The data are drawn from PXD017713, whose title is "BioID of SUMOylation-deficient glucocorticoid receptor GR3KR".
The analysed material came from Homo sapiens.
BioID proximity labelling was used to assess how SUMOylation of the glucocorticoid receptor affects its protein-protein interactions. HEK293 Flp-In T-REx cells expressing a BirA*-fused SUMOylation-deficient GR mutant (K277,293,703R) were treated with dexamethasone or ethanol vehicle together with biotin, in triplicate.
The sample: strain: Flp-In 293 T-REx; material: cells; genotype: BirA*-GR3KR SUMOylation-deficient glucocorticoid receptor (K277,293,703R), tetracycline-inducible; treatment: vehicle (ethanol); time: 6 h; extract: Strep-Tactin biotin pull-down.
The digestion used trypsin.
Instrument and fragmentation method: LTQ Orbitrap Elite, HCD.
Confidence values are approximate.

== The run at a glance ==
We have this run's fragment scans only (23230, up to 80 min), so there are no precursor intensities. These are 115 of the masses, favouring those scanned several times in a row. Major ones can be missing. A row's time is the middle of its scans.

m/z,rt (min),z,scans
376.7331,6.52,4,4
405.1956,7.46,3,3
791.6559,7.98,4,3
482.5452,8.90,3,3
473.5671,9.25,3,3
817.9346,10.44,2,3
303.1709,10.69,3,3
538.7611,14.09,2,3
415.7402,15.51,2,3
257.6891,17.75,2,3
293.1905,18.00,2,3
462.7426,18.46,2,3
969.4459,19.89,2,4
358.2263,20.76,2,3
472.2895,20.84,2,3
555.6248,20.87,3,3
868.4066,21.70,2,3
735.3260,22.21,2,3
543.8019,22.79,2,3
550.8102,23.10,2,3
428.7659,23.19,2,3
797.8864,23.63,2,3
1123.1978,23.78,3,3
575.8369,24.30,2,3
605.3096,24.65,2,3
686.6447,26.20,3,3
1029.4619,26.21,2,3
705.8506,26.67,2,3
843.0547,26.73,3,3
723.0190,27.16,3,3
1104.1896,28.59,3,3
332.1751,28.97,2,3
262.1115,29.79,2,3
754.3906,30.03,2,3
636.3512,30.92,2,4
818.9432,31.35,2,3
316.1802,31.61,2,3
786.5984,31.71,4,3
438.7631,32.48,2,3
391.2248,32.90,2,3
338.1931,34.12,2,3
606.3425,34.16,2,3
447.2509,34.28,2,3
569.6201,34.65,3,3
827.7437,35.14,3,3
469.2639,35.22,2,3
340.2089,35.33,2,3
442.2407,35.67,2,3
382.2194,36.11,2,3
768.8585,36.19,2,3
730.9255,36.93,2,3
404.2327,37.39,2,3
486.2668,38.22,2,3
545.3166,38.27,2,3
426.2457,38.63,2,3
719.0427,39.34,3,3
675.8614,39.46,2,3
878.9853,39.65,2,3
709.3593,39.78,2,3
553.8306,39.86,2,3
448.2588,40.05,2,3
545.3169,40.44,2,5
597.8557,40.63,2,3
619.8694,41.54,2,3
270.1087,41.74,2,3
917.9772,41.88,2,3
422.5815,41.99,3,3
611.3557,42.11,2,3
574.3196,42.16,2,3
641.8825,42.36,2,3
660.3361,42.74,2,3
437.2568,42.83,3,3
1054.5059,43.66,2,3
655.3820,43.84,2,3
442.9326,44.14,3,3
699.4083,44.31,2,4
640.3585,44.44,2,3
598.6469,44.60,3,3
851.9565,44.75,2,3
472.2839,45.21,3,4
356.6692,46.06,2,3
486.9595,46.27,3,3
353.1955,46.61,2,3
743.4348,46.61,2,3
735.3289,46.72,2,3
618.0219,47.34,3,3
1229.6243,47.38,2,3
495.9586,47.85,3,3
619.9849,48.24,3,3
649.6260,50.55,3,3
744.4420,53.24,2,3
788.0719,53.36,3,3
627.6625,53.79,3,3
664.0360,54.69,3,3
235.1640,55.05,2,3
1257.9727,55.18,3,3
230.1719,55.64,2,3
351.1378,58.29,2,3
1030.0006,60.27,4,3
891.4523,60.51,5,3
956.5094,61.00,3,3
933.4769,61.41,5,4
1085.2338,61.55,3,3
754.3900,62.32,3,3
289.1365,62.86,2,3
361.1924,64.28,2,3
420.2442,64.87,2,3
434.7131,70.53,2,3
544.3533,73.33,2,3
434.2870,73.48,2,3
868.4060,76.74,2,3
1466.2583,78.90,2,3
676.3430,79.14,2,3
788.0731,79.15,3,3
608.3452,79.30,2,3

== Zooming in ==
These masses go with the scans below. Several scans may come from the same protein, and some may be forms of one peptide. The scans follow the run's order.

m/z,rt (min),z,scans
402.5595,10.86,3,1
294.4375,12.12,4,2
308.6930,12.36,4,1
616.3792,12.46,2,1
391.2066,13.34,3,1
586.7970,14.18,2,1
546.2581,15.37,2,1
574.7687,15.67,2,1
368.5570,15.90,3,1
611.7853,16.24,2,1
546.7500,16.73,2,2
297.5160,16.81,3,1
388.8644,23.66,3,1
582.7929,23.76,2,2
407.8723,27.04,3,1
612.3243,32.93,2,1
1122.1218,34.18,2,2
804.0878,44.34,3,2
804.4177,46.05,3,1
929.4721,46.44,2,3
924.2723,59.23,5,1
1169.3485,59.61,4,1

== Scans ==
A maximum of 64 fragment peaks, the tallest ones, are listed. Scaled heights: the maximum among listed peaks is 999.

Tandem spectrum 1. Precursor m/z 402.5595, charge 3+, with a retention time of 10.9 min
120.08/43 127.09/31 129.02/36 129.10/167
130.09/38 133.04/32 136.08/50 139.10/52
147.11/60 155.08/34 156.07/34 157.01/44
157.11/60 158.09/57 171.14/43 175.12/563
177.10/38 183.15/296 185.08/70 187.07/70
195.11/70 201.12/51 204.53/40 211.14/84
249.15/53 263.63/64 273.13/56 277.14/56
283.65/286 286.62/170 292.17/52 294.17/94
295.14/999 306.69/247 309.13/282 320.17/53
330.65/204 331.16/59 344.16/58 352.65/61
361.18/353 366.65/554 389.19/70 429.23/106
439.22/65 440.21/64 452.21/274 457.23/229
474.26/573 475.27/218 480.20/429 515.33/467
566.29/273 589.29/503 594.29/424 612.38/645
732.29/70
Peptide candidates:
- RHYHPIVQR 0.99
Source protein: Nucleolar complex protein 3 homolog (NOC3L, Q8WTT2)
Labelled peaks: 136.08 imm Y | 157.11 y1-18 | 158.09 y1-17 | 175.12 y1 | 277.14 b2-17 | 294.17 b2 | 306.69 y5^2+ | 429.23 a3 | 439.22 b3-18 | 440.21 b3-17 | 457.23 b3 | 515.33 y4 | 566.29 a4 | 594.29 b4 | 612.38 y5
Likely interfering peptide: RYC[Carbamidomethyl]HDLGER, charge 3, m/z 402.52; its peaks: 320.17 b2 | 361.18 y3 | 474.26 y4 | 480.20 b3 | 589.29 y5 | 732.29 b5

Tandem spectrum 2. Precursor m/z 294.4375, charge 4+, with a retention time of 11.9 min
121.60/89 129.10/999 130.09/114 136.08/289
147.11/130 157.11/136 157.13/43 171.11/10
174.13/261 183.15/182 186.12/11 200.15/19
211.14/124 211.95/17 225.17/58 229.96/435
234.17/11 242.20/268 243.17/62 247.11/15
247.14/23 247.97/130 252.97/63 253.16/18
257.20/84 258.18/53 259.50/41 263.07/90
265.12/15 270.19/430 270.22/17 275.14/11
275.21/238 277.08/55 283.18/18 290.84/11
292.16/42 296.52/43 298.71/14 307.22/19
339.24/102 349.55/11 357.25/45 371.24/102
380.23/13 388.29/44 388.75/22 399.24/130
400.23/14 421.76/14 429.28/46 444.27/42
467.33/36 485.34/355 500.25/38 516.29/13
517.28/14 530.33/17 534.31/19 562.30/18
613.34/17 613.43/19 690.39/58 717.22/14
Peptide candidates:
- RLEYKPIKK 0.99
Source protein: Pyruvate carboxylase, mitochondrial (PC, P11498)
Labelled peaks: 129.10 y1-18 | 130.09 y1-17 | 136.08 imm Y | 147.11 y1 | 183.15 int. PI-28 | 211.14 int. PI | 242.20 a2 | 243.17 y4^2+ | 253.16 b2-17 | 257.20 y2-18 | 258.18 y2-17 | 259.50 y6^3+ | 270.19 b2 | 275.21 y2 | 292.16 int. YK | 298.71 y5-17^2+ | 307.22 y5^2+ | 339.24 int. KPI | 371.24 a3 | 388.29 y3 | 388.75 y6^2+ | 399.24 b3 | 444.27 y7-18^2+ | 467.33 y4-18 | 485.34 y4 | 562.30 b4 | 613.43 y5 | 690.39 b5

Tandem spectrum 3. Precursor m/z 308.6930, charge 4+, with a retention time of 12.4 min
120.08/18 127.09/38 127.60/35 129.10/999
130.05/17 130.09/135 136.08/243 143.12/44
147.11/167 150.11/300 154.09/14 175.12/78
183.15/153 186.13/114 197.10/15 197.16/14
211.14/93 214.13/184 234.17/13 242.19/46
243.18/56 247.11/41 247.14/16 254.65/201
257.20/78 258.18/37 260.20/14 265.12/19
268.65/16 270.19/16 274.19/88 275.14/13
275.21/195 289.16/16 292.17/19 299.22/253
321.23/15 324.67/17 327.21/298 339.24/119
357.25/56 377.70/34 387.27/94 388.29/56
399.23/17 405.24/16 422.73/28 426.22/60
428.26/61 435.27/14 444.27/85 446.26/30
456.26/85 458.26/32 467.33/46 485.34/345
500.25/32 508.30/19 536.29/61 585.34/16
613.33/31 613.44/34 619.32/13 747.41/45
Relative to scan 2, this peptide measures about 57.02 Da heavier. Recurring here: that scan's y1, y2, y3, y4, y4^2+ and y5. Moved by the same mass: that scan's b2 to 327.21, b3 to 456.26, b4 to 619.32, b5 to 747.41.
Peptide candidates:
- [Carbamidomethyl]-RLEYKPIKK 0.85
Source protein: Pyruvate carboxylase, mitochondrial (PC, P11498)
Labelled peaks: 129.10 y1-18 | 130.09 y1-17 | 136.08 imm Y | 147.11 y1 | 183.15 int. PI-28 | 186.13 a1 | 211.14 int. PI | 214.13 b1 | 242.19 int. IK | 243.18 y4^2+ | 257.20 y2-18 | 258.18 y2-17 | 275.21 y2 | 292.17 int. YK | 299.22 a2 | 327.21 b2 | 339.24 int. KPI | 388.29 y3 | 422.73 b6^2+ | 428.26 a3 | 444.27 y7-18^2+ | 456.26 b3 | 467.33 y4-18 | 485.34 y4 | 613.44 y5 | 619.32 b4 | 747.41 b5

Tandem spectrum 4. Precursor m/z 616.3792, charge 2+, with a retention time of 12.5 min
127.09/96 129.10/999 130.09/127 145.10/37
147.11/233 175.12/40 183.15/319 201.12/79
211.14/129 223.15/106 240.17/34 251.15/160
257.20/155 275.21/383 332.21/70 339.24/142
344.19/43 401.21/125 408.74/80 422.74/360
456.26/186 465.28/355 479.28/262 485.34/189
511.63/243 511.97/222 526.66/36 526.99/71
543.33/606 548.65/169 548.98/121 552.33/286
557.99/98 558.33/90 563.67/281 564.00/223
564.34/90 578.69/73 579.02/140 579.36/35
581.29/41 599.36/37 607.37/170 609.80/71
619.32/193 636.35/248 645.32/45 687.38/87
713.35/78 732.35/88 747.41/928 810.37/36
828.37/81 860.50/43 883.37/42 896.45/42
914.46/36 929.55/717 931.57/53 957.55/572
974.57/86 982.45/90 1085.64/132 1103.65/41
Peptide candidates:
- [Carbamidomethyl]-RLEYKPIKK 0.45
- RLE[Carbamidomethyl]YKPIKK 0.15
Source protein: Pyruvate carboxylase, mitochondrial (PC, P11498), if the peptide is right
Labelled peaks (top candidate): 129.10 y1-18 | 130.09 y1-17 | 147.11 y1 | 257.20 y2-18 | 275.21 y2 | 339.24 int. KPI | 422.74 b6^2+ | 456.26 b3 | 479.28 b7^2+ | 485.34 y4 | 543.33 b8^2+ | 607.37 precursor-18^2+ | 619.32 b4 | 747.41 b5 | 929.55 a7 | 957.55 b7 | 1085.64 b8

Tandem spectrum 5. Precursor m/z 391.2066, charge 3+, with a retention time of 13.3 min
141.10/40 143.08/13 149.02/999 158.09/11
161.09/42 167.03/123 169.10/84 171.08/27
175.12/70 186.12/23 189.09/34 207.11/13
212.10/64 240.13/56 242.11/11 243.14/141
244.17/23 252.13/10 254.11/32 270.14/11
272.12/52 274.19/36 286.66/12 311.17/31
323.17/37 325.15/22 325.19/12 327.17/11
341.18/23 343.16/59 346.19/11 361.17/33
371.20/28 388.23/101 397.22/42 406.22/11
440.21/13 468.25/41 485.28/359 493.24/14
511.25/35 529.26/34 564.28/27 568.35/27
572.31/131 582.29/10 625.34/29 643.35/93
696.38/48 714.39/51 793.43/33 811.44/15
Peptide candidates:
- TSTAPAASPNVR 0.99
Source protein: Pyruvate carboxylase, mitochondrial (PC, P11498)
Labelled peaks: 141.10 int. AP-28 | 143.08 int. AA | 158.09 y1-17 | 161.09 a2 | 169.10 int. AP | 171.08 b2-18 | 175.12 y1 | 189.09 b2 | 212.10 int. PN | 240.13 int. APA | 243.14 y4^2+ | 252.13 int. TAP-18 | 270.14 int. TAP | 272.12 b3-18 | 274.19 y2 | 286.66 y5^2+ | 311.17 int. PNV | 327.17 int. PAAS | 341.18 int. TAPA | 343.16 b4-18 | 361.17 b4 | 371.20 y3-17 | 388.23 y3 | 397.22 y8-18^2+ | 406.22 y8^2+ | 440.21 b5-18 | 468.25 y4-17 | 485.28 y4 | 511.25 b6-18 | 529.26 b6 | 572.31 y5 | 582.29 b7-18 | 625.34 y6-18 | 643.35 y6 | 696.38 y7-18 | 714.39 y7 | 793.43 y8-18 | 811.44 y8

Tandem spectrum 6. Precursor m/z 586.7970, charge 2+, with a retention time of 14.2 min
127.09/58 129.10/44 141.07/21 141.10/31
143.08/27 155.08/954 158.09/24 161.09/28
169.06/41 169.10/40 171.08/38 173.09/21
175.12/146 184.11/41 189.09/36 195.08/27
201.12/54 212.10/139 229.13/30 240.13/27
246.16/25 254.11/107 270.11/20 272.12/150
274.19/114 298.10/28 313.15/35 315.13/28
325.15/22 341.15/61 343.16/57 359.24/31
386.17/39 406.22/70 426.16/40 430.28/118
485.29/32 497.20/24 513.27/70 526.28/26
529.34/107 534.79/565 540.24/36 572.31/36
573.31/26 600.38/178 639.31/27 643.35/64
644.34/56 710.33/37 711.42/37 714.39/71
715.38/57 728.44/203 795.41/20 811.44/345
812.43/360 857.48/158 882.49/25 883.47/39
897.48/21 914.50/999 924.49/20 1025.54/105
Against scan 5, this peptide measures about 0.98 Da heavier. Shared peaks include scan 5's b2, y1 and y2. Shifted by that mass: scan 5's y5 to 573.31, y6 to 644.34, y7 to 715.38, y8 to 812.43.
Peptide candidates:
- TSTAPAASPN[Deamidated]VR 0.70
Source protein: Pyruvate carboxylase, mitochondrial (PC, P11498), if the peptide is right
Labelled peaks: 158.09 y1-17 | 161.09 a2 | 171.08 b2-18 | 175.12 y1 | 189.09 b2 | 272.12 b3-18 | 274.19 y2 | 343.16 b4-18 | 573.31 y5 | 644.34 y6 | 715.38 y7 | 795.41 y8-17 | 812.43 y8 | 883.47 y9

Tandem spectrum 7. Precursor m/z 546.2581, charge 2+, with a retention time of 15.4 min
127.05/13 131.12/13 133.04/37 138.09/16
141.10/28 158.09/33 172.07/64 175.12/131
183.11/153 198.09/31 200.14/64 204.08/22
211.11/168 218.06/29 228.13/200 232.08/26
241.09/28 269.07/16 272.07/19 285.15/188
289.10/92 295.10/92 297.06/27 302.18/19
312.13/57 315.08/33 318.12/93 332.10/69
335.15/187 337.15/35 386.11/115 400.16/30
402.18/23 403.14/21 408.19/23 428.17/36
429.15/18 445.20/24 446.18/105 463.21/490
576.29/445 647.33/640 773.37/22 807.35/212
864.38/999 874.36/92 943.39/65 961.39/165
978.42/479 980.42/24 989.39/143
Peptide candidates:
- INGC[Carbamidomethyl]AIQC[Carbamidomethyl]R 0.99
Source protein: Pyruvate carboxylase, mitochondrial (PC, P11498)
Labelled peaks: 133.04 imm C(cam) | 158.09 y1-17 | 172.07 int. NG | 175.12 y1 | 200.14 a2 | 204.08 int. C[Carbamidomethyl]A-28 | 211.11 b2-17 | 218.06 int. GC[Carbamidomethyl] | 228.13 b2 | 232.08 int. C[Carbamidomethyl]A | 285.15 b3 | 289.10 int. QC[Carbamidomethyl] | 318.12 y2-17 | 332.10 int. NGC[Carbamidomethyl] | 335.15 y2 | 402.18 int. IQC[Carbamidomethyl] | 403.14 int. NGC[Carbamidomethyl]A | 445.20 y3-18 | 446.18 y3-17 | 463.21 y3 | 576.29 y4 | 647.33 y5 | 807.35 y6 | 864.38 y7 | 961.39 y8-17 | 978.42 y8

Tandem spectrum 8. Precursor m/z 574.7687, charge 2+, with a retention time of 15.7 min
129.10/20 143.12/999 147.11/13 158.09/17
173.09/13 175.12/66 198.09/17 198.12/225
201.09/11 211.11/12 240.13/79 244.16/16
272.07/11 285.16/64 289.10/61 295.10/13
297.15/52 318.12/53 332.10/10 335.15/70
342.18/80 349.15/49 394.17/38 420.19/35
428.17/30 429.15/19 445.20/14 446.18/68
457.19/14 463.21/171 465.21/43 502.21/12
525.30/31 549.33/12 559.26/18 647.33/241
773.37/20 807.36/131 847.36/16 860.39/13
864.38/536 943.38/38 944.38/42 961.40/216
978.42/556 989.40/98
Relative to scan 7, this peptide measures about 57.02 Da heavier. The peaks in common include scan 7's y1, y2, y3, y5, y6, y7 and y8. Shifted by that mass: scan 7's b2 to 285.16, b3 to 342.18.
Peptide candidates:
- [Carbamidomethyl]-INGC[Carbamidomethyl]AIQC[Carbamidomethyl]R 0.90
Source protein: Pyruvate carboxylase, mitochondrial (PC, P11498)
Labelled peaks: 143.12 a1 | 158.09 y1-17 | 175.12 y1 | 285.16 b2 | 289.10 int. QC[Carbamidomethyl] | 318.12 y2-17 | 332.10 int. NGC[Carbamidomethyl] | 335.15 y2 | 342.18 b3 | 445.20 y3-18 | 446.18 y3-17 | 463.21 y3 | 502.21 b4 | 559.26 y4-17 | 647.33 y5 | 807.36 y6 | 847.36 y7-17 | 864.38 y7 | 961.40 y8-17 | 978.42 y8

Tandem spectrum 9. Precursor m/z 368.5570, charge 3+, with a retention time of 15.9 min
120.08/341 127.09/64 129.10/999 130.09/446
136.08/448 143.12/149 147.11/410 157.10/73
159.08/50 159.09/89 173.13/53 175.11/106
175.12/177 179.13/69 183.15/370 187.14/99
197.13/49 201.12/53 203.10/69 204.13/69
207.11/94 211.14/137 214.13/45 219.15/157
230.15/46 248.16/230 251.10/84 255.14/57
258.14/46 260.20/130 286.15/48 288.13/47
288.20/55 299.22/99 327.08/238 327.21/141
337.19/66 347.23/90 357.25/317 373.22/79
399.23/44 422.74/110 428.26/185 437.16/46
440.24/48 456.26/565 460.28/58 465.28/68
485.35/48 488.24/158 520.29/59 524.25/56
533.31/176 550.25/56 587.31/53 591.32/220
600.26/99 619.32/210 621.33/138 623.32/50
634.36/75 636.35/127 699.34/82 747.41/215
Relative to scan 3, the neutral mass is about 128.09 Da lighter. Recurring here: scan 3's b1, b2, b3, b4, b5, b6^2+ and y1. Moved by the same mass, divided by the ion's charge: scan 3's y3 to 260.20 (y2 here), y4 to 357.25 (y3 here), y4^2+ to 179.13 (y3^2+ here), y5 to 485.35 (y4 here).
Peptide candidates:
- [Carbamidomethyl]-RLEYKPIK 0.80
Source protein: Pyruvate carboxylase, mitochondrial (PC, P11498), if the peptide is right
Labelled peaks: 129.10 y1-18 | 130.09 y1-17 | 136.08 imm Y | 147.11 y1 | 179.13 y3^2+ | 214.13 b1 | 260.20 y2 | 299.22 a2 | 327.21 b2 | 357.25 y3 | 422.74 b6^2+ | 428.26 a3 | 456.26 b3 | 485.35 y4 | 591.32 a4 | 619.32 b4 | 747.41 b5

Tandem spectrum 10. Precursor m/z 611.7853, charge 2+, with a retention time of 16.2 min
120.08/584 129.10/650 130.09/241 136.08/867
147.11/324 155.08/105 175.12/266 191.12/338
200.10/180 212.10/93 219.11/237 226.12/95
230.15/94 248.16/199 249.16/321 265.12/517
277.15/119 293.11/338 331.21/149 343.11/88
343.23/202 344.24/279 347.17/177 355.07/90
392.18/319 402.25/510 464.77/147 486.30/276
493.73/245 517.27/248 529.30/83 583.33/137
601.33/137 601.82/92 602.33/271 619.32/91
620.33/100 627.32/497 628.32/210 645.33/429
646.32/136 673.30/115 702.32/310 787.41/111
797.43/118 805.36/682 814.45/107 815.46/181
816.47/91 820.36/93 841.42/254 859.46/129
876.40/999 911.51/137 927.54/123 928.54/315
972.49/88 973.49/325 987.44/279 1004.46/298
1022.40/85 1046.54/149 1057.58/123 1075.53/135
Peptide candidates:
- FAQAC[Carbamidomethyl]QDAGVR 0.99
Source protein: Pyruvate carboxylase, mitochondrial (PC, P11498)
Labelled peaks: 120.08 imm F | 175.12 y1 | 191.12 a2 | 219.11 b2 | 331.21 y3 | 347.17 b3 | 402.25 y4 | 493.73 y9-18^2+ | 517.27 y5 | 627.32 y6-18 | 645.33 y6 | 805.36 y7 | 876.40 y8 | 987.44 y9-17 | 1004.46 y9

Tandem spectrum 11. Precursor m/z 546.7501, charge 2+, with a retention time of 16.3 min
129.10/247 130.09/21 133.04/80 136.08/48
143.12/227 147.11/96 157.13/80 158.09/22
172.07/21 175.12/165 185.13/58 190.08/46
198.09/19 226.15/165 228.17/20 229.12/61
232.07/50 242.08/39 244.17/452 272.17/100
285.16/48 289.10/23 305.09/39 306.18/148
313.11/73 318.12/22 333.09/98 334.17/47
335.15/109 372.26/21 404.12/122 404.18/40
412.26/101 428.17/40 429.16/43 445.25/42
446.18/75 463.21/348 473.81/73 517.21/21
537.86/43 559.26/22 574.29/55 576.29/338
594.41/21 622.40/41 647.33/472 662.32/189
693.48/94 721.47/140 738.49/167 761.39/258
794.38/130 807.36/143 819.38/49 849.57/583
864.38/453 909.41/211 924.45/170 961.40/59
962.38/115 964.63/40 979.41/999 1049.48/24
Relative to scan 7, this peptide measures about 0.98 Da heavier. The peaks in common include scan 7's y1, y2, y3, y4, y5, y6 and y7. Moved by the same mass: that scan's b2 to 229.12, y8 to 979.41.
Peptide candidates:
- IN[Deamidated]GC[Carbamidomethyl]AIQC[Carbamidomethyl]R 0.99
Source protein: Pyruvate carboxylase, mitochondrial (PC, P11498)
Labelled peaks: 133.04 imm C(cam) | 157.13 int. AI-28 | 158.09 y1-17 | 175.12 y1 | 185.13 int. AI | 229.12 b2 | 232.07 int. C[Carbamidomethyl]A | 289.10 int. QC[Carbamidomethyl] | 318.12 y2-17 | 333.09 int. N[Deamidated]GC[Carbamidomethyl] | 335.15 y2 | 404.12 int. N[Deamidated]GC[Carbamidomethyl]A | 404.18 y6^2+ | 446.18 y3-17 | 463.21 y3 | 517.21 b5 | 559.26 y4-17 | 576.29 y4 | 647.33 y5 | 807.36 y6 | 864.38 y7 | 962.38 y8-17 | 979.41 y8

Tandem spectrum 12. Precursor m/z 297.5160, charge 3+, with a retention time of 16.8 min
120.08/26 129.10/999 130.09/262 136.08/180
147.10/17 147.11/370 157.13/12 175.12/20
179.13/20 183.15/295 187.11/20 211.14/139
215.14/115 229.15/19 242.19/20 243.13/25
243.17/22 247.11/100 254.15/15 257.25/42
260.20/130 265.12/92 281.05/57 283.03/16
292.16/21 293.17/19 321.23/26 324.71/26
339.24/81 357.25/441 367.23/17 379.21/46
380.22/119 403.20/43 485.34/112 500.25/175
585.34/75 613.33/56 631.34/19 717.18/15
Peptide candidates:
- LEYKPIK 0.99
Source protein: Pyruvate carboxylase, mitochondrial (PC, P11498)
Labelled peaks: 129.10 y1-18 | 130.09 y1-17 | 136.08 imm Y | 147.11 y1 | 179.13 y3^2+ | 183.15 int. PI-28 | 211.14 int. PI | 215.14 a2 | 242.19 y2-18 | 243.13 b2 | 243.17 y4^2+ | 260.20 y2 | 292.16 int. YK | 324.71 y5^2+ | 339.24 y3-18 | 357.25 y3 | 380.22 y6-18^2+ | 485.34 y4 | 613.33 b5-18 | 631.34 b5

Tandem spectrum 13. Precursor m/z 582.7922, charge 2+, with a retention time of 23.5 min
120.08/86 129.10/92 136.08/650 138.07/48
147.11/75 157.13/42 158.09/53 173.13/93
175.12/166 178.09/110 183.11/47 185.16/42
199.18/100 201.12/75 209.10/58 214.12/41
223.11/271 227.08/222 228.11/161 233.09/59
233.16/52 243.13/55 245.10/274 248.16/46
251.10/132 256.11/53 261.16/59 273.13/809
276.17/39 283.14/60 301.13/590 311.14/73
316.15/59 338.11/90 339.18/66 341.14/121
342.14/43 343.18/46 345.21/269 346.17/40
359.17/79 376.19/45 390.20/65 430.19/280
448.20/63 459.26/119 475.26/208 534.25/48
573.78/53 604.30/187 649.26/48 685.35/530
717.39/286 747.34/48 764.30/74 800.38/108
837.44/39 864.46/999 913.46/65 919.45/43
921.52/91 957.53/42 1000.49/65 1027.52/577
Peptide candidates:
- HYFIEVNSR 0.99
Source protein: Pyruvate carboxylase, mitochondrial (PC, P11498)
Labelled peaks: 120.08 imm F | 136.08 imm Y | 158.09 y1-17 | 175.12 y1 | 214.12 int. VN | 233.16 int. FI-28 | 243.13 int. IE | 261.16 int. FI | 273.13 a2 | 283.14 int. YF-28 | 301.13 b2 | 311.14 int. YF | 359.17 y3-17 | 376.19 y3 | 390.20 int. FIE | 430.19 b3-18 | 448.20 b3 | 475.26 y4 | 573.78 precursor-18^2+ | 604.30 y5 | 717.39 y6 | 864.46 y7 | 1027.52 y8

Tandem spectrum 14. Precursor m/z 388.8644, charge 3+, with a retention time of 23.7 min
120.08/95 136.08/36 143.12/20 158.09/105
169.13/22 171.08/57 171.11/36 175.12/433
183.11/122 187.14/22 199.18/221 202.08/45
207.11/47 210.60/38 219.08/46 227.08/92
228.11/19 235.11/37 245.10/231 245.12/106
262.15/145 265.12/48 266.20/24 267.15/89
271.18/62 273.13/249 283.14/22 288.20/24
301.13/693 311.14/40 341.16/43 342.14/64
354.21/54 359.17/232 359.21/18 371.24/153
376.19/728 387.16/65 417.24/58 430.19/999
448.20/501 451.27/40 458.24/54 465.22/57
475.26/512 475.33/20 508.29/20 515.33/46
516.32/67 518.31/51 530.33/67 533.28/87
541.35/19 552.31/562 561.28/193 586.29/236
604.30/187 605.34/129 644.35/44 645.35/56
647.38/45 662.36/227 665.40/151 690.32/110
Same neutral mass as scan 13, at another charge and at about the same time. Recurring here: scan 13's b2, b3, y1, y3, y4 and y5.
Peptide candidates:
- HYFIEVNSR 0.99
Source protein: Pyruvate carboxylase, mitochondrial (PC, P11498)
Labelled peaks: 120.08 imm F | 136.08 imm Y | 158.09 y1-17 | 175.12 y1 | 202.08 int. NS | 245.12 y2-17 | 262.15 y2 | 273.13 a2 | 283.14 int. YF-28 | 301.13 b2 | 311.14 int. YF | 359.17 y3-17 | 376.19 y3 | 430.19 b3-18 | 448.20 b3 | 458.24 y4-17 | 475.26 y4 | 533.28 a4 | 561.28 b4 | 586.29 y5-18 | 604.30 y5 | 690.32 b5

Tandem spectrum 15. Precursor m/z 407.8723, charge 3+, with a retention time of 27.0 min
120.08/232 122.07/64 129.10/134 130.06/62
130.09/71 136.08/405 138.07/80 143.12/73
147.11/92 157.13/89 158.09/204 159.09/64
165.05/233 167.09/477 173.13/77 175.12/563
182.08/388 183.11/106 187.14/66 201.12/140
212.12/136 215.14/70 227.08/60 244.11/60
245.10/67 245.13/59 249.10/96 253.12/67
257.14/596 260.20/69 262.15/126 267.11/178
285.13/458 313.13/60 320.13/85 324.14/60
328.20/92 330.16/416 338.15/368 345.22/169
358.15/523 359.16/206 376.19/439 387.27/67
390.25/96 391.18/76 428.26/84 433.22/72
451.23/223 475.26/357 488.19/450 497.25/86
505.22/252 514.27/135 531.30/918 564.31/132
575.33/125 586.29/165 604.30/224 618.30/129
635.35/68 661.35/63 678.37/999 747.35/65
Peptide candidates:
- H[Carbamidomethyl]YFIEVNSR 0.40
- [Carbamidomethyl]-HYFIEVNSR 0.30
Source protein: Pyruvate carboxylase, mitochondrial (PC, P11498), if the peptide is right
Labelled peaks (top candidate): 120.08 imm F | 136.08 imm Y | 158.09 y1-17 | 167.09 a1 | 175.12 y1 | 244.11 b3-18^2+ | 245.13 y2-17 | 262.15 y2 | 330.16 a2 | 358.15 b2 | 359.16 y3-17 | 376.19 y3 | 475.26 y4 | 505.22 b3 | 586.29 y5-18 | 604.30 y5 | 618.30 b4 | 747.35 b5

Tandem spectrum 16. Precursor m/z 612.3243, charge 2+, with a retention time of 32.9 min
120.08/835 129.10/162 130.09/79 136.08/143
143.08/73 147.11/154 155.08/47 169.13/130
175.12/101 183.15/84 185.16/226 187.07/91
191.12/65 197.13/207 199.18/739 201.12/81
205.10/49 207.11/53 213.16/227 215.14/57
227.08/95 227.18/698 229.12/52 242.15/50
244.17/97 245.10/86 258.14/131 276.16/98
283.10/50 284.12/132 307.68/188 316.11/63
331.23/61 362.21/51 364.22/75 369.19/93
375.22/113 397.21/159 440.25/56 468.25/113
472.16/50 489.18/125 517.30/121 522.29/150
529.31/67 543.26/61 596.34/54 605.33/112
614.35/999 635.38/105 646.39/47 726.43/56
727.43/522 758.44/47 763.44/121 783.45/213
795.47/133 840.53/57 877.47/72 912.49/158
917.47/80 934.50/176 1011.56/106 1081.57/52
Peptide candidates:
- AAFGNGALFVEK 0.99
Source protein: Pyruvate carboxylase, mitochondrial (PC, P11498)
Labelled peaks: 120.08 imm F | 129.10 y1-18 | 130.09 y1-17 | 143.08 b2 | 147.11 y1 | 242.15 int. GAL | 258.14 y2-18 | 276.16 y2 | 375.22 y3 | 522.29 y4 | 635.38 y5 | 763.44 y7 | 877.47 y8 | 917.47 y9-17 | 934.50 y9 | 1081.57 y10

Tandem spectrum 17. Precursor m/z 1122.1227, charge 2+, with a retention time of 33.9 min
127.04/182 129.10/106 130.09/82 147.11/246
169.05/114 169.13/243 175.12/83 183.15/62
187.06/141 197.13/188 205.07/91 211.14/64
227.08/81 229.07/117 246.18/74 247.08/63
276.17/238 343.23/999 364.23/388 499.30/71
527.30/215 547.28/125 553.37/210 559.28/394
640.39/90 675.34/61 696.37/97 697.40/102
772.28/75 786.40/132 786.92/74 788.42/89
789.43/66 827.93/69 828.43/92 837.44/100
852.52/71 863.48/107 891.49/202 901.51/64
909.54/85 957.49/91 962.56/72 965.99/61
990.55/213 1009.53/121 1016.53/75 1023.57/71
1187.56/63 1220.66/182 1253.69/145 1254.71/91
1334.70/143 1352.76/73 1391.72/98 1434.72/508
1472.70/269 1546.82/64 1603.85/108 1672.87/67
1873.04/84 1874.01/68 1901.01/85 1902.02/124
Peptide candidates:
- LLHYLGH[Carbamidomethyl]VMVNGPTTPIPVK 0.90
Source protein: Pyruvate carboxylase, mitochondrial (PC, P11498)
Labelled peaks: 129.10 y1-18 | 130.09 y1-17 | 147.11 y1 | 169.13 int. PV-28 | 183.15 int. PI-28 | 197.13 int. PV | 211.14 int. PI | 246.18 y2 | 343.23 y3 | 364.23 b3 | 499.30 a4 | 527.30 b4 | 553.37 y5 | 640.39 b5 | 696.37 b12^2+ | 697.40 b6 | 837.44 b15-17^2+ | 852.52 y8 | 891.49 b7 | 909.54 y9 | 962.56 a8 | 990.55 b8 | 1023.57 y10 | 1220.66 b10 | 1253.69 y12 | 1334.70 b11 | 1352.76 y13 | 1391.72 b12 | 1546.82 y14 | 1603.85 y15 | 1672.87 b15-18 | 1901.01 b17 | 1902.02 b17 iso1

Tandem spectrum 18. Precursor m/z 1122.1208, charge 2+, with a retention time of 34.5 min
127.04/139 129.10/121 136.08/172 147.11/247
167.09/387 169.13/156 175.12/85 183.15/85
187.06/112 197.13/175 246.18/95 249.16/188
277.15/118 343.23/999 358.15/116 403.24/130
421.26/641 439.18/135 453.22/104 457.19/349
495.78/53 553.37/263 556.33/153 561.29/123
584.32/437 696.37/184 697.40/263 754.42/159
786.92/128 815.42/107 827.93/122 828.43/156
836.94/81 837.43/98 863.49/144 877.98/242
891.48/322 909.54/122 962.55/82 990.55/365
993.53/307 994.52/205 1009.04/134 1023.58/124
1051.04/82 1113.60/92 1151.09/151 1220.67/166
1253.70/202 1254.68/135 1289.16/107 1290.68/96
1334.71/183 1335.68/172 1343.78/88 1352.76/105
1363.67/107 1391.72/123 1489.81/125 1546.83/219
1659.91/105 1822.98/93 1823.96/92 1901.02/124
Same precursor as scan 17. A modification may sit on another residue here, which would move the fragments between the two sites. The peaks in common include scan 17's y1, y2, y3, y5, y9, y10, y12 and y13.
Peptide candidates:
- LLH[Carbamidomethyl]YLGHVMVNGPTTPIPVK 0.60
- [Carbamidomethyl]-LLHYLGHVMVNGPTTPIPVK 0.15
Source protein: Pyruvate carboxylase, mitochondrial (PC, P11498), if the peptide is right
Labelled peaks (top candidate): 129.10 y1-18 | 136.08 imm Y | 147.11 y1 | 169.13 int. PV-28 | 197.13 int. PV | 246.18 y2 | 249.16 int. YL-28 | 277.15 int. YL | 343.23 y3 | 358.15 int. H[Carbamidomethyl]Y | 403.24 b3-18 | 421.26 b3 | 553.37 y5 | 584.32 b4 | 696.37 b12^2+ | 697.40 b5 | 754.42 b6 | 836.94 b15-18^2+ | 837.43 b15-17^2+ | 891.48 b7 | 909.54 y9 | 962.55 a8 | 990.55 b8 | 1009.04 y18^2+ | 1023.58 y10 | 1113.60 precursor-17^2+ | 1253.70 y12 | 1334.71 b11 | 1352.76 y13 | 1391.72 b12 | 1489.81 y14 | 1546.83 y15 | 1659.91 y16 | 1822.98 y17 | 1901.02 b17

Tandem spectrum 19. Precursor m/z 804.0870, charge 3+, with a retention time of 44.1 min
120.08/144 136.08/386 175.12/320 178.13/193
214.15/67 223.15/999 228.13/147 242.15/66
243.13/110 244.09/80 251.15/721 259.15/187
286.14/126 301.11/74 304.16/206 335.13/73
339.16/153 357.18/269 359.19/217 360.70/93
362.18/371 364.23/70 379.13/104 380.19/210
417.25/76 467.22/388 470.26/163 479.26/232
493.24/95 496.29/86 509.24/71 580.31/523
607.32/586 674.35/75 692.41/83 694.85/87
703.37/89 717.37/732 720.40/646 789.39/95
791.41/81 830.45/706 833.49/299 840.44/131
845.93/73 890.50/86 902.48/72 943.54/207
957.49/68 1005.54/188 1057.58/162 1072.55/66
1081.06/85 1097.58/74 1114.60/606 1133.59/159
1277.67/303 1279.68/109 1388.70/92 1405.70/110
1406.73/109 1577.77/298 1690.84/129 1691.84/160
Peptide candidates:
- HIEVQILGDQYGNILHLYER 0.99
Source protein: Pyruvate carboxylase, mitochondrial (PC, P11498)
Labelled peaks: 136.08 imm Y | 175.12 y1 | 214.15 int. QI-28 | 223.15 a2 | 228.13 int. VQ | 242.15 int. QI | 243.13 int. IE | 244.09 int. DQ | 251.15 b2 | 286.14 int. LGD | 301.11 int. GDQ | 304.16 y2 | 335.13 int. YGN | 339.16 int. EVQ-18 | 357.18 int. EVQ | 359.19 y5^2+ | 360.70 b6^2+ | 362.18 b3-18 | 364.23 int. ILH | 380.19 b3 | 417.25 b7^2+ | 467.22 y3 | 470.26 int. IEVQ | 479.26 b4 | 580.31 y4 | 607.32 b5 | 692.41 a6 | 694.85 y11-17^2+ | 703.37 y11^2+ | 717.37 y5 | 720.40 b6 | 789.39 y13^2+ | 830.45 y6 | 833.49 b7 | 845.93 y14^2+ | 890.50 b8 | 902.48 y15^2+ | 943.54 y7 | 957.49 y16-18^2+ | 1005.54 b9 | 1057.58 y8 | 1097.58 y9-17 | 1114.60 y9 | 1133.59 b10 | 1277.67 y10 | 1388.70 y11-17 | 1405.70 y11 | 1577.77 y13 | 1690.84 y14 | 1691.84 y14 iso1

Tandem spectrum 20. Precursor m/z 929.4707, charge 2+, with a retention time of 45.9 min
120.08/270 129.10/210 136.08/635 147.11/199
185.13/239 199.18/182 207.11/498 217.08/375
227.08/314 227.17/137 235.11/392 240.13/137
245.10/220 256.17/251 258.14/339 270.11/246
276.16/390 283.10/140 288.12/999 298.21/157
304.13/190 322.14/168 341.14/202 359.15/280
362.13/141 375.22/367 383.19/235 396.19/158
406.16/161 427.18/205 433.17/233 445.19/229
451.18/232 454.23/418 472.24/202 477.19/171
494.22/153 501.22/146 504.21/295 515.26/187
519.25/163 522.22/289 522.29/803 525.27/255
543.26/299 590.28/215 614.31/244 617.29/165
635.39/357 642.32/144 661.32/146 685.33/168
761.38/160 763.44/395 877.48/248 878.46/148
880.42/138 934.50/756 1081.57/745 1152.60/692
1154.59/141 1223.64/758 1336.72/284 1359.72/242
Against scan 16, the neutral mass is about 634.29 Da heavier. Recurring here: scan 16's y1, y2, y3, y4, y7, y8, y9 and y10.
Peptide candidates:
- AYSEALAAFGNGALFVEK 0.99
Source protein: Pyruvate carboxylase, mitochondrial (PC, P11498)
Labelled peaks: 120.08 imm F | 129.10 y1-18 | 136.08 imm Y | 147.11 y1 | 185.13 int. AL | 207.11 a2 | 217.08 int. SE | 235.11 b2 | 256.17 int. ALA | 258.14 y2-18 | 270.11 int. SEA-18 | 276.16 y2 | 288.12 int. SEA | 304.13 b3-18 | 322.14 b3 | 375.22 y3 | 433.17 b4-18 | 451.18 b4 | 494.22 a5 | 504.21 b5-18 | 522.22 b5 | 522.29 y4 | 617.29 b6-18 | 763.44 y7 | 877.48 y8 | 934.50 y9 | 1081.57 y10 | 1152.60 y11 | 1223.64 y12 | 1336.72 y13

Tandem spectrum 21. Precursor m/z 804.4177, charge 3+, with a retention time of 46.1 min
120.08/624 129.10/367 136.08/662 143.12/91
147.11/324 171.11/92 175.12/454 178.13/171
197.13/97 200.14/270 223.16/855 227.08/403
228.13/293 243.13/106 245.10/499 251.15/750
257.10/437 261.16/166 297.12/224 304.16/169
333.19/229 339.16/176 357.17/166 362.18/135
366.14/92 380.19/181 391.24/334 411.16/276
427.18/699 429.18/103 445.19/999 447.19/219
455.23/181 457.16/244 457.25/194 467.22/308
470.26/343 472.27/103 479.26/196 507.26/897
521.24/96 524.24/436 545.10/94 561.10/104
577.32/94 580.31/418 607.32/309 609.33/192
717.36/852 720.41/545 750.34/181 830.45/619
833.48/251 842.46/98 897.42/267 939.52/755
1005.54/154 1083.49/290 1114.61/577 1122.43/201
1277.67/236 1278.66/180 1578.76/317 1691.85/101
Relative to scan 19, this peptide measures about 0.99 Da heavier. The peaks in common include scan 19's y1, y2, y3, y4, y5, y6, y9 and y10. Shifted by that mass: that scan's y13 to 1578.76, y14 to 1691.85.
Peptide candidates:
- HIEVQILGDQ[Deamidated]YGNILHLYER 0.85
- HIEVQILGDQYGNILHLYER as its M+1 isotope 0.05
Source protein: Pyruvate carboxylase, mitochondrial (PC, P11498)
Labelled peaks (top candidate): 136.08 imm Y | 175.12 y1 | 223.16 a2 | 251.15 b2 | 304.16 y2 | 362.18 b3-18 | 380.19 b3 | 467.22 y3 | 470.26 int. IEVQ | 472.27 y7^2+ | 479.26 b4 | 580.31 y4 | 607.32 b5 | 717.36 y5 | 720.41 b6 | 830.45 y6 | 833.48 b7 | 1005.54 b9 | 1114.61 y9 | 1277.67 y10 | 1578.76 y13 | 1691.85 y14

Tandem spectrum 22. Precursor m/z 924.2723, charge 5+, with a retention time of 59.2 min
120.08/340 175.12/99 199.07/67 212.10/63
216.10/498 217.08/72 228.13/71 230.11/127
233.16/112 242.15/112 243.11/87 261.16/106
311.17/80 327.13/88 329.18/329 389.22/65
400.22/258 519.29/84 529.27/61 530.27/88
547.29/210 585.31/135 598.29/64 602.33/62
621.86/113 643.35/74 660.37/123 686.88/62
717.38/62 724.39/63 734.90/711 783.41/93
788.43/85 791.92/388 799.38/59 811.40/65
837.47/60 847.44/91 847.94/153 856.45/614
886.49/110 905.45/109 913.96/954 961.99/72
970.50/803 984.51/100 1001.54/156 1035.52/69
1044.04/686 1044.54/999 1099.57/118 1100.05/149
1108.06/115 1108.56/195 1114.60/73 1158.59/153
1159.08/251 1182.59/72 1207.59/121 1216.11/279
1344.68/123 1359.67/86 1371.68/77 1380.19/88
Peptide candidates:
- TNIAFLQNVLNNQQFLAGTVDTQFIDENPELFQLRPAQNR 0.99
Source protein: Pyruvate carboxylase, mitochondrial (PC, P11498)
Labelled peaks: 120.08 imm F | 175.12 y1 | 199.07 b2-17 | 212.10 int. NP | 216.10 b2 | 217.08 int. DT | 228.13 int. NI | 230.11 int. TQ | 233.16 int. FL-28 | 242.15 int. LQ | 243.11 int. QN | 261.16 int. FL | 311.17 b3-18 | 329.18 b3 | 389.22 int. FLQ | 400.22 b4 | 519.29 a5 | 529.27 b5-18 | 530.27 b5-17 | 547.29 b5 | 585.31 y5 | 621.86 y10^2+ | 643.35 b6-17 | 660.37 b6 | 724.39 y6-17 | 734.90 y12^2+ | 783.41 y13-17^2+ | 788.43 b7 | 791.92 y13^2+ | 837.47 y7-17 | 847.44 y14-18^2+ | 847.94 y14-17^2+ | 856.45 y14^2+ | 905.45 y15-17^2+ | 913.96 y15^2+ | 961.99 y16-17^2+ | 970.50 y16^2+ | 984.51 b9-17 | 1001.54 b9 | 1035.52 y17-17^2+ | 1044.04 y17^2+ | 1044.54 y17^2+ iso1 | 1108.06 y18^2+ | 1108.56 y18^2+ iso1 | 1158.59 y19^2+ | 1159.08 y19^2+ iso1 | 1207.59 y20-17^2+ | 1216.11 y20^2+ | 1344.68 y23^2+ | 1371.68 y24-17^2+ | 1380.19 y24^2+

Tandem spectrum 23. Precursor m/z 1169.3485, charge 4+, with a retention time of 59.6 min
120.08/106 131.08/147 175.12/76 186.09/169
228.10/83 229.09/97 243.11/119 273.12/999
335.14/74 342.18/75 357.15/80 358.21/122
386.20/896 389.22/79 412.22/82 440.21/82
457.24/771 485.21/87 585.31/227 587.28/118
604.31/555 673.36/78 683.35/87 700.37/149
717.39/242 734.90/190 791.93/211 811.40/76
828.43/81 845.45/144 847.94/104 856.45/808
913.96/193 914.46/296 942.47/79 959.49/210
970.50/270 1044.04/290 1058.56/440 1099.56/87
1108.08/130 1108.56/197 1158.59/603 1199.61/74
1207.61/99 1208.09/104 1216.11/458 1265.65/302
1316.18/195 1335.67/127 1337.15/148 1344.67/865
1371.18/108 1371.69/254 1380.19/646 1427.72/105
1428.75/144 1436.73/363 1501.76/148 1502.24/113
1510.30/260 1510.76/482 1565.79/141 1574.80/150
Relative to scan 22, the neutral mass is about 57.04 Da heavier. Recurring here: that scan's y15^2+, y16^2+, y17^2+, y18^2+, y19^2+, y20^2+, y23^2+ and y24^2+. Moved by the same mass: that scan's b7 to 845.45, b9 to 1058.56.
Peptide candidates:
- [Carbamidomethyl]-TNIAFLQNVLNNQQFLAGTVDTQFIDENPELFQLRPAQNR 0.70
Source protein: Pyruvate carboxylase, mitochondrial (PC, P11498), if the peptide is right
Labelled peaks: 120.08 imm F | 131.08 a1 | 175.12 y1 | 229.09 int. NN | 243.11 int. QN | 273.12 b2 | 342.18 int. QNV | 357.15 int. NNQ | 358.21 a3 | 386.20 b3 | 389.22 int. FLQ | 440.21 b4-17 | 457.24 b4 | 585.31 y5 | 587.28 b5-17 | 604.31 b5 | 700.37 b6-17 | 717.39 b6 | 734.90 y12^2+ | 791.93 y13^2+ | 828.43 b7-17 | 845.45 b7 | 847.94 y14-17^2+ | 856.45 y14^2+ | 913.96 y15^2+ | 914.46 y15^2+ iso1 | 942.47 b8-17 | 959.49 b8 | 970.50 y16^2+ | 1044.04 y17^2+ | 1058.56 b9 | 1099.56 y18-17^2+ | 1108.08 y18^2+ | 1158.59 y19^2+ | 1216.11 y20^2+ | 1265.65 y21^2+ | 1335.67 y23-18^2+ | 1344.67 y23^2+ | 1371.18 y24-18^2+ | 1371.69 y24-17^2+ | 1380.19 y24^2+ | 1427.72 y25-18^2+ | 1436.73 y25^2+ | 1501.76 y26-17^2+ | 1510.76 b13-17

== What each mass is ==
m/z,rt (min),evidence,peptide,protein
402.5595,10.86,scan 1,RHYHPIVQR,NOC3L
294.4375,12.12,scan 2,RLEYKPIKK,PC
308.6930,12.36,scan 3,[Carbamidomethyl]-RLEYKPIKK,PC
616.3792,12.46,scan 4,[Carbamidomethyl]-RLEYKPIKK (only a guess),"PC, if the peptide is right"
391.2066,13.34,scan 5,TSTAPAASPNVR,PC
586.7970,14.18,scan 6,TSTAPAASPN[Deamidated]VR (uncertain),"PC, if the peptide is right"
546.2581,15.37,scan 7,INGC[Carbamidomethyl]AIQC[Carbamidomethyl]R,PC
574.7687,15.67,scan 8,[Carbamidomethyl]-INGC[Carbamidomethyl]AIQC[Carbamidomethyl]R,PC
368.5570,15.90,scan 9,[Carbamidomethyl]-RLEYKPIK (uncertain),"PC, if the peptide is right"
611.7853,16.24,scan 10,FAQAC[Carbamidomethyl]QDAGVR,PC
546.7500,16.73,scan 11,IN[Deamidated]GC[Carbamidomethyl]AIQC[Carbamidomethyl]R,PC
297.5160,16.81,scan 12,LEYKPIK,PC
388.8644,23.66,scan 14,HYFIEVNSR,PC
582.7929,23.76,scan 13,HYFIEVNSR,PC
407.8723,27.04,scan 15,H[Carbamidomethyl]YFIEVNSR (only a guess),"PC, if the peptide is right"
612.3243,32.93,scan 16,AAFGNGALFVEK,PC
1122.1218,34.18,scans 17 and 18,LLHYLGH[Carbamidomethyl]VMVNGPTTPIPVK,PC
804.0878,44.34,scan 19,HIEVQILGDQYGNILHLYER,PC
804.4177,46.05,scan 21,HIEVQILGDQ[Deamidated]YGNILHLYER,PC
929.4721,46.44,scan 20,AYSEALAAFGNGALFVEK,PC
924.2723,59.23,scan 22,TNIAFLQNVLNNQQFLAGTVDTQFIDENPELFQLRPAQNR,PC
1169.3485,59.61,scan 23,[Carbamidomethyl]-TNIAFLQNVLNNQQFLAGTVDTQFIDENPELFQLRPAQNR (uncertain),"PC, if the peptide is right"

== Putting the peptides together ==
- Scans 2, 3, 5, 7, 8, 10, 11, 12, 13, 14, 16, 17, 19, 20, 21 and 22: 11 peptides of Pyruvate carboxylase, mitochondrial (PC, P11498). These scans cover residues 19-39, 127-137, 220-237, 244-263, 320-328, 369-377, 457-496 and 500-519 of its 1178 residues. Scans 4, 6, 9, 15, 18 and 23 may belong here too.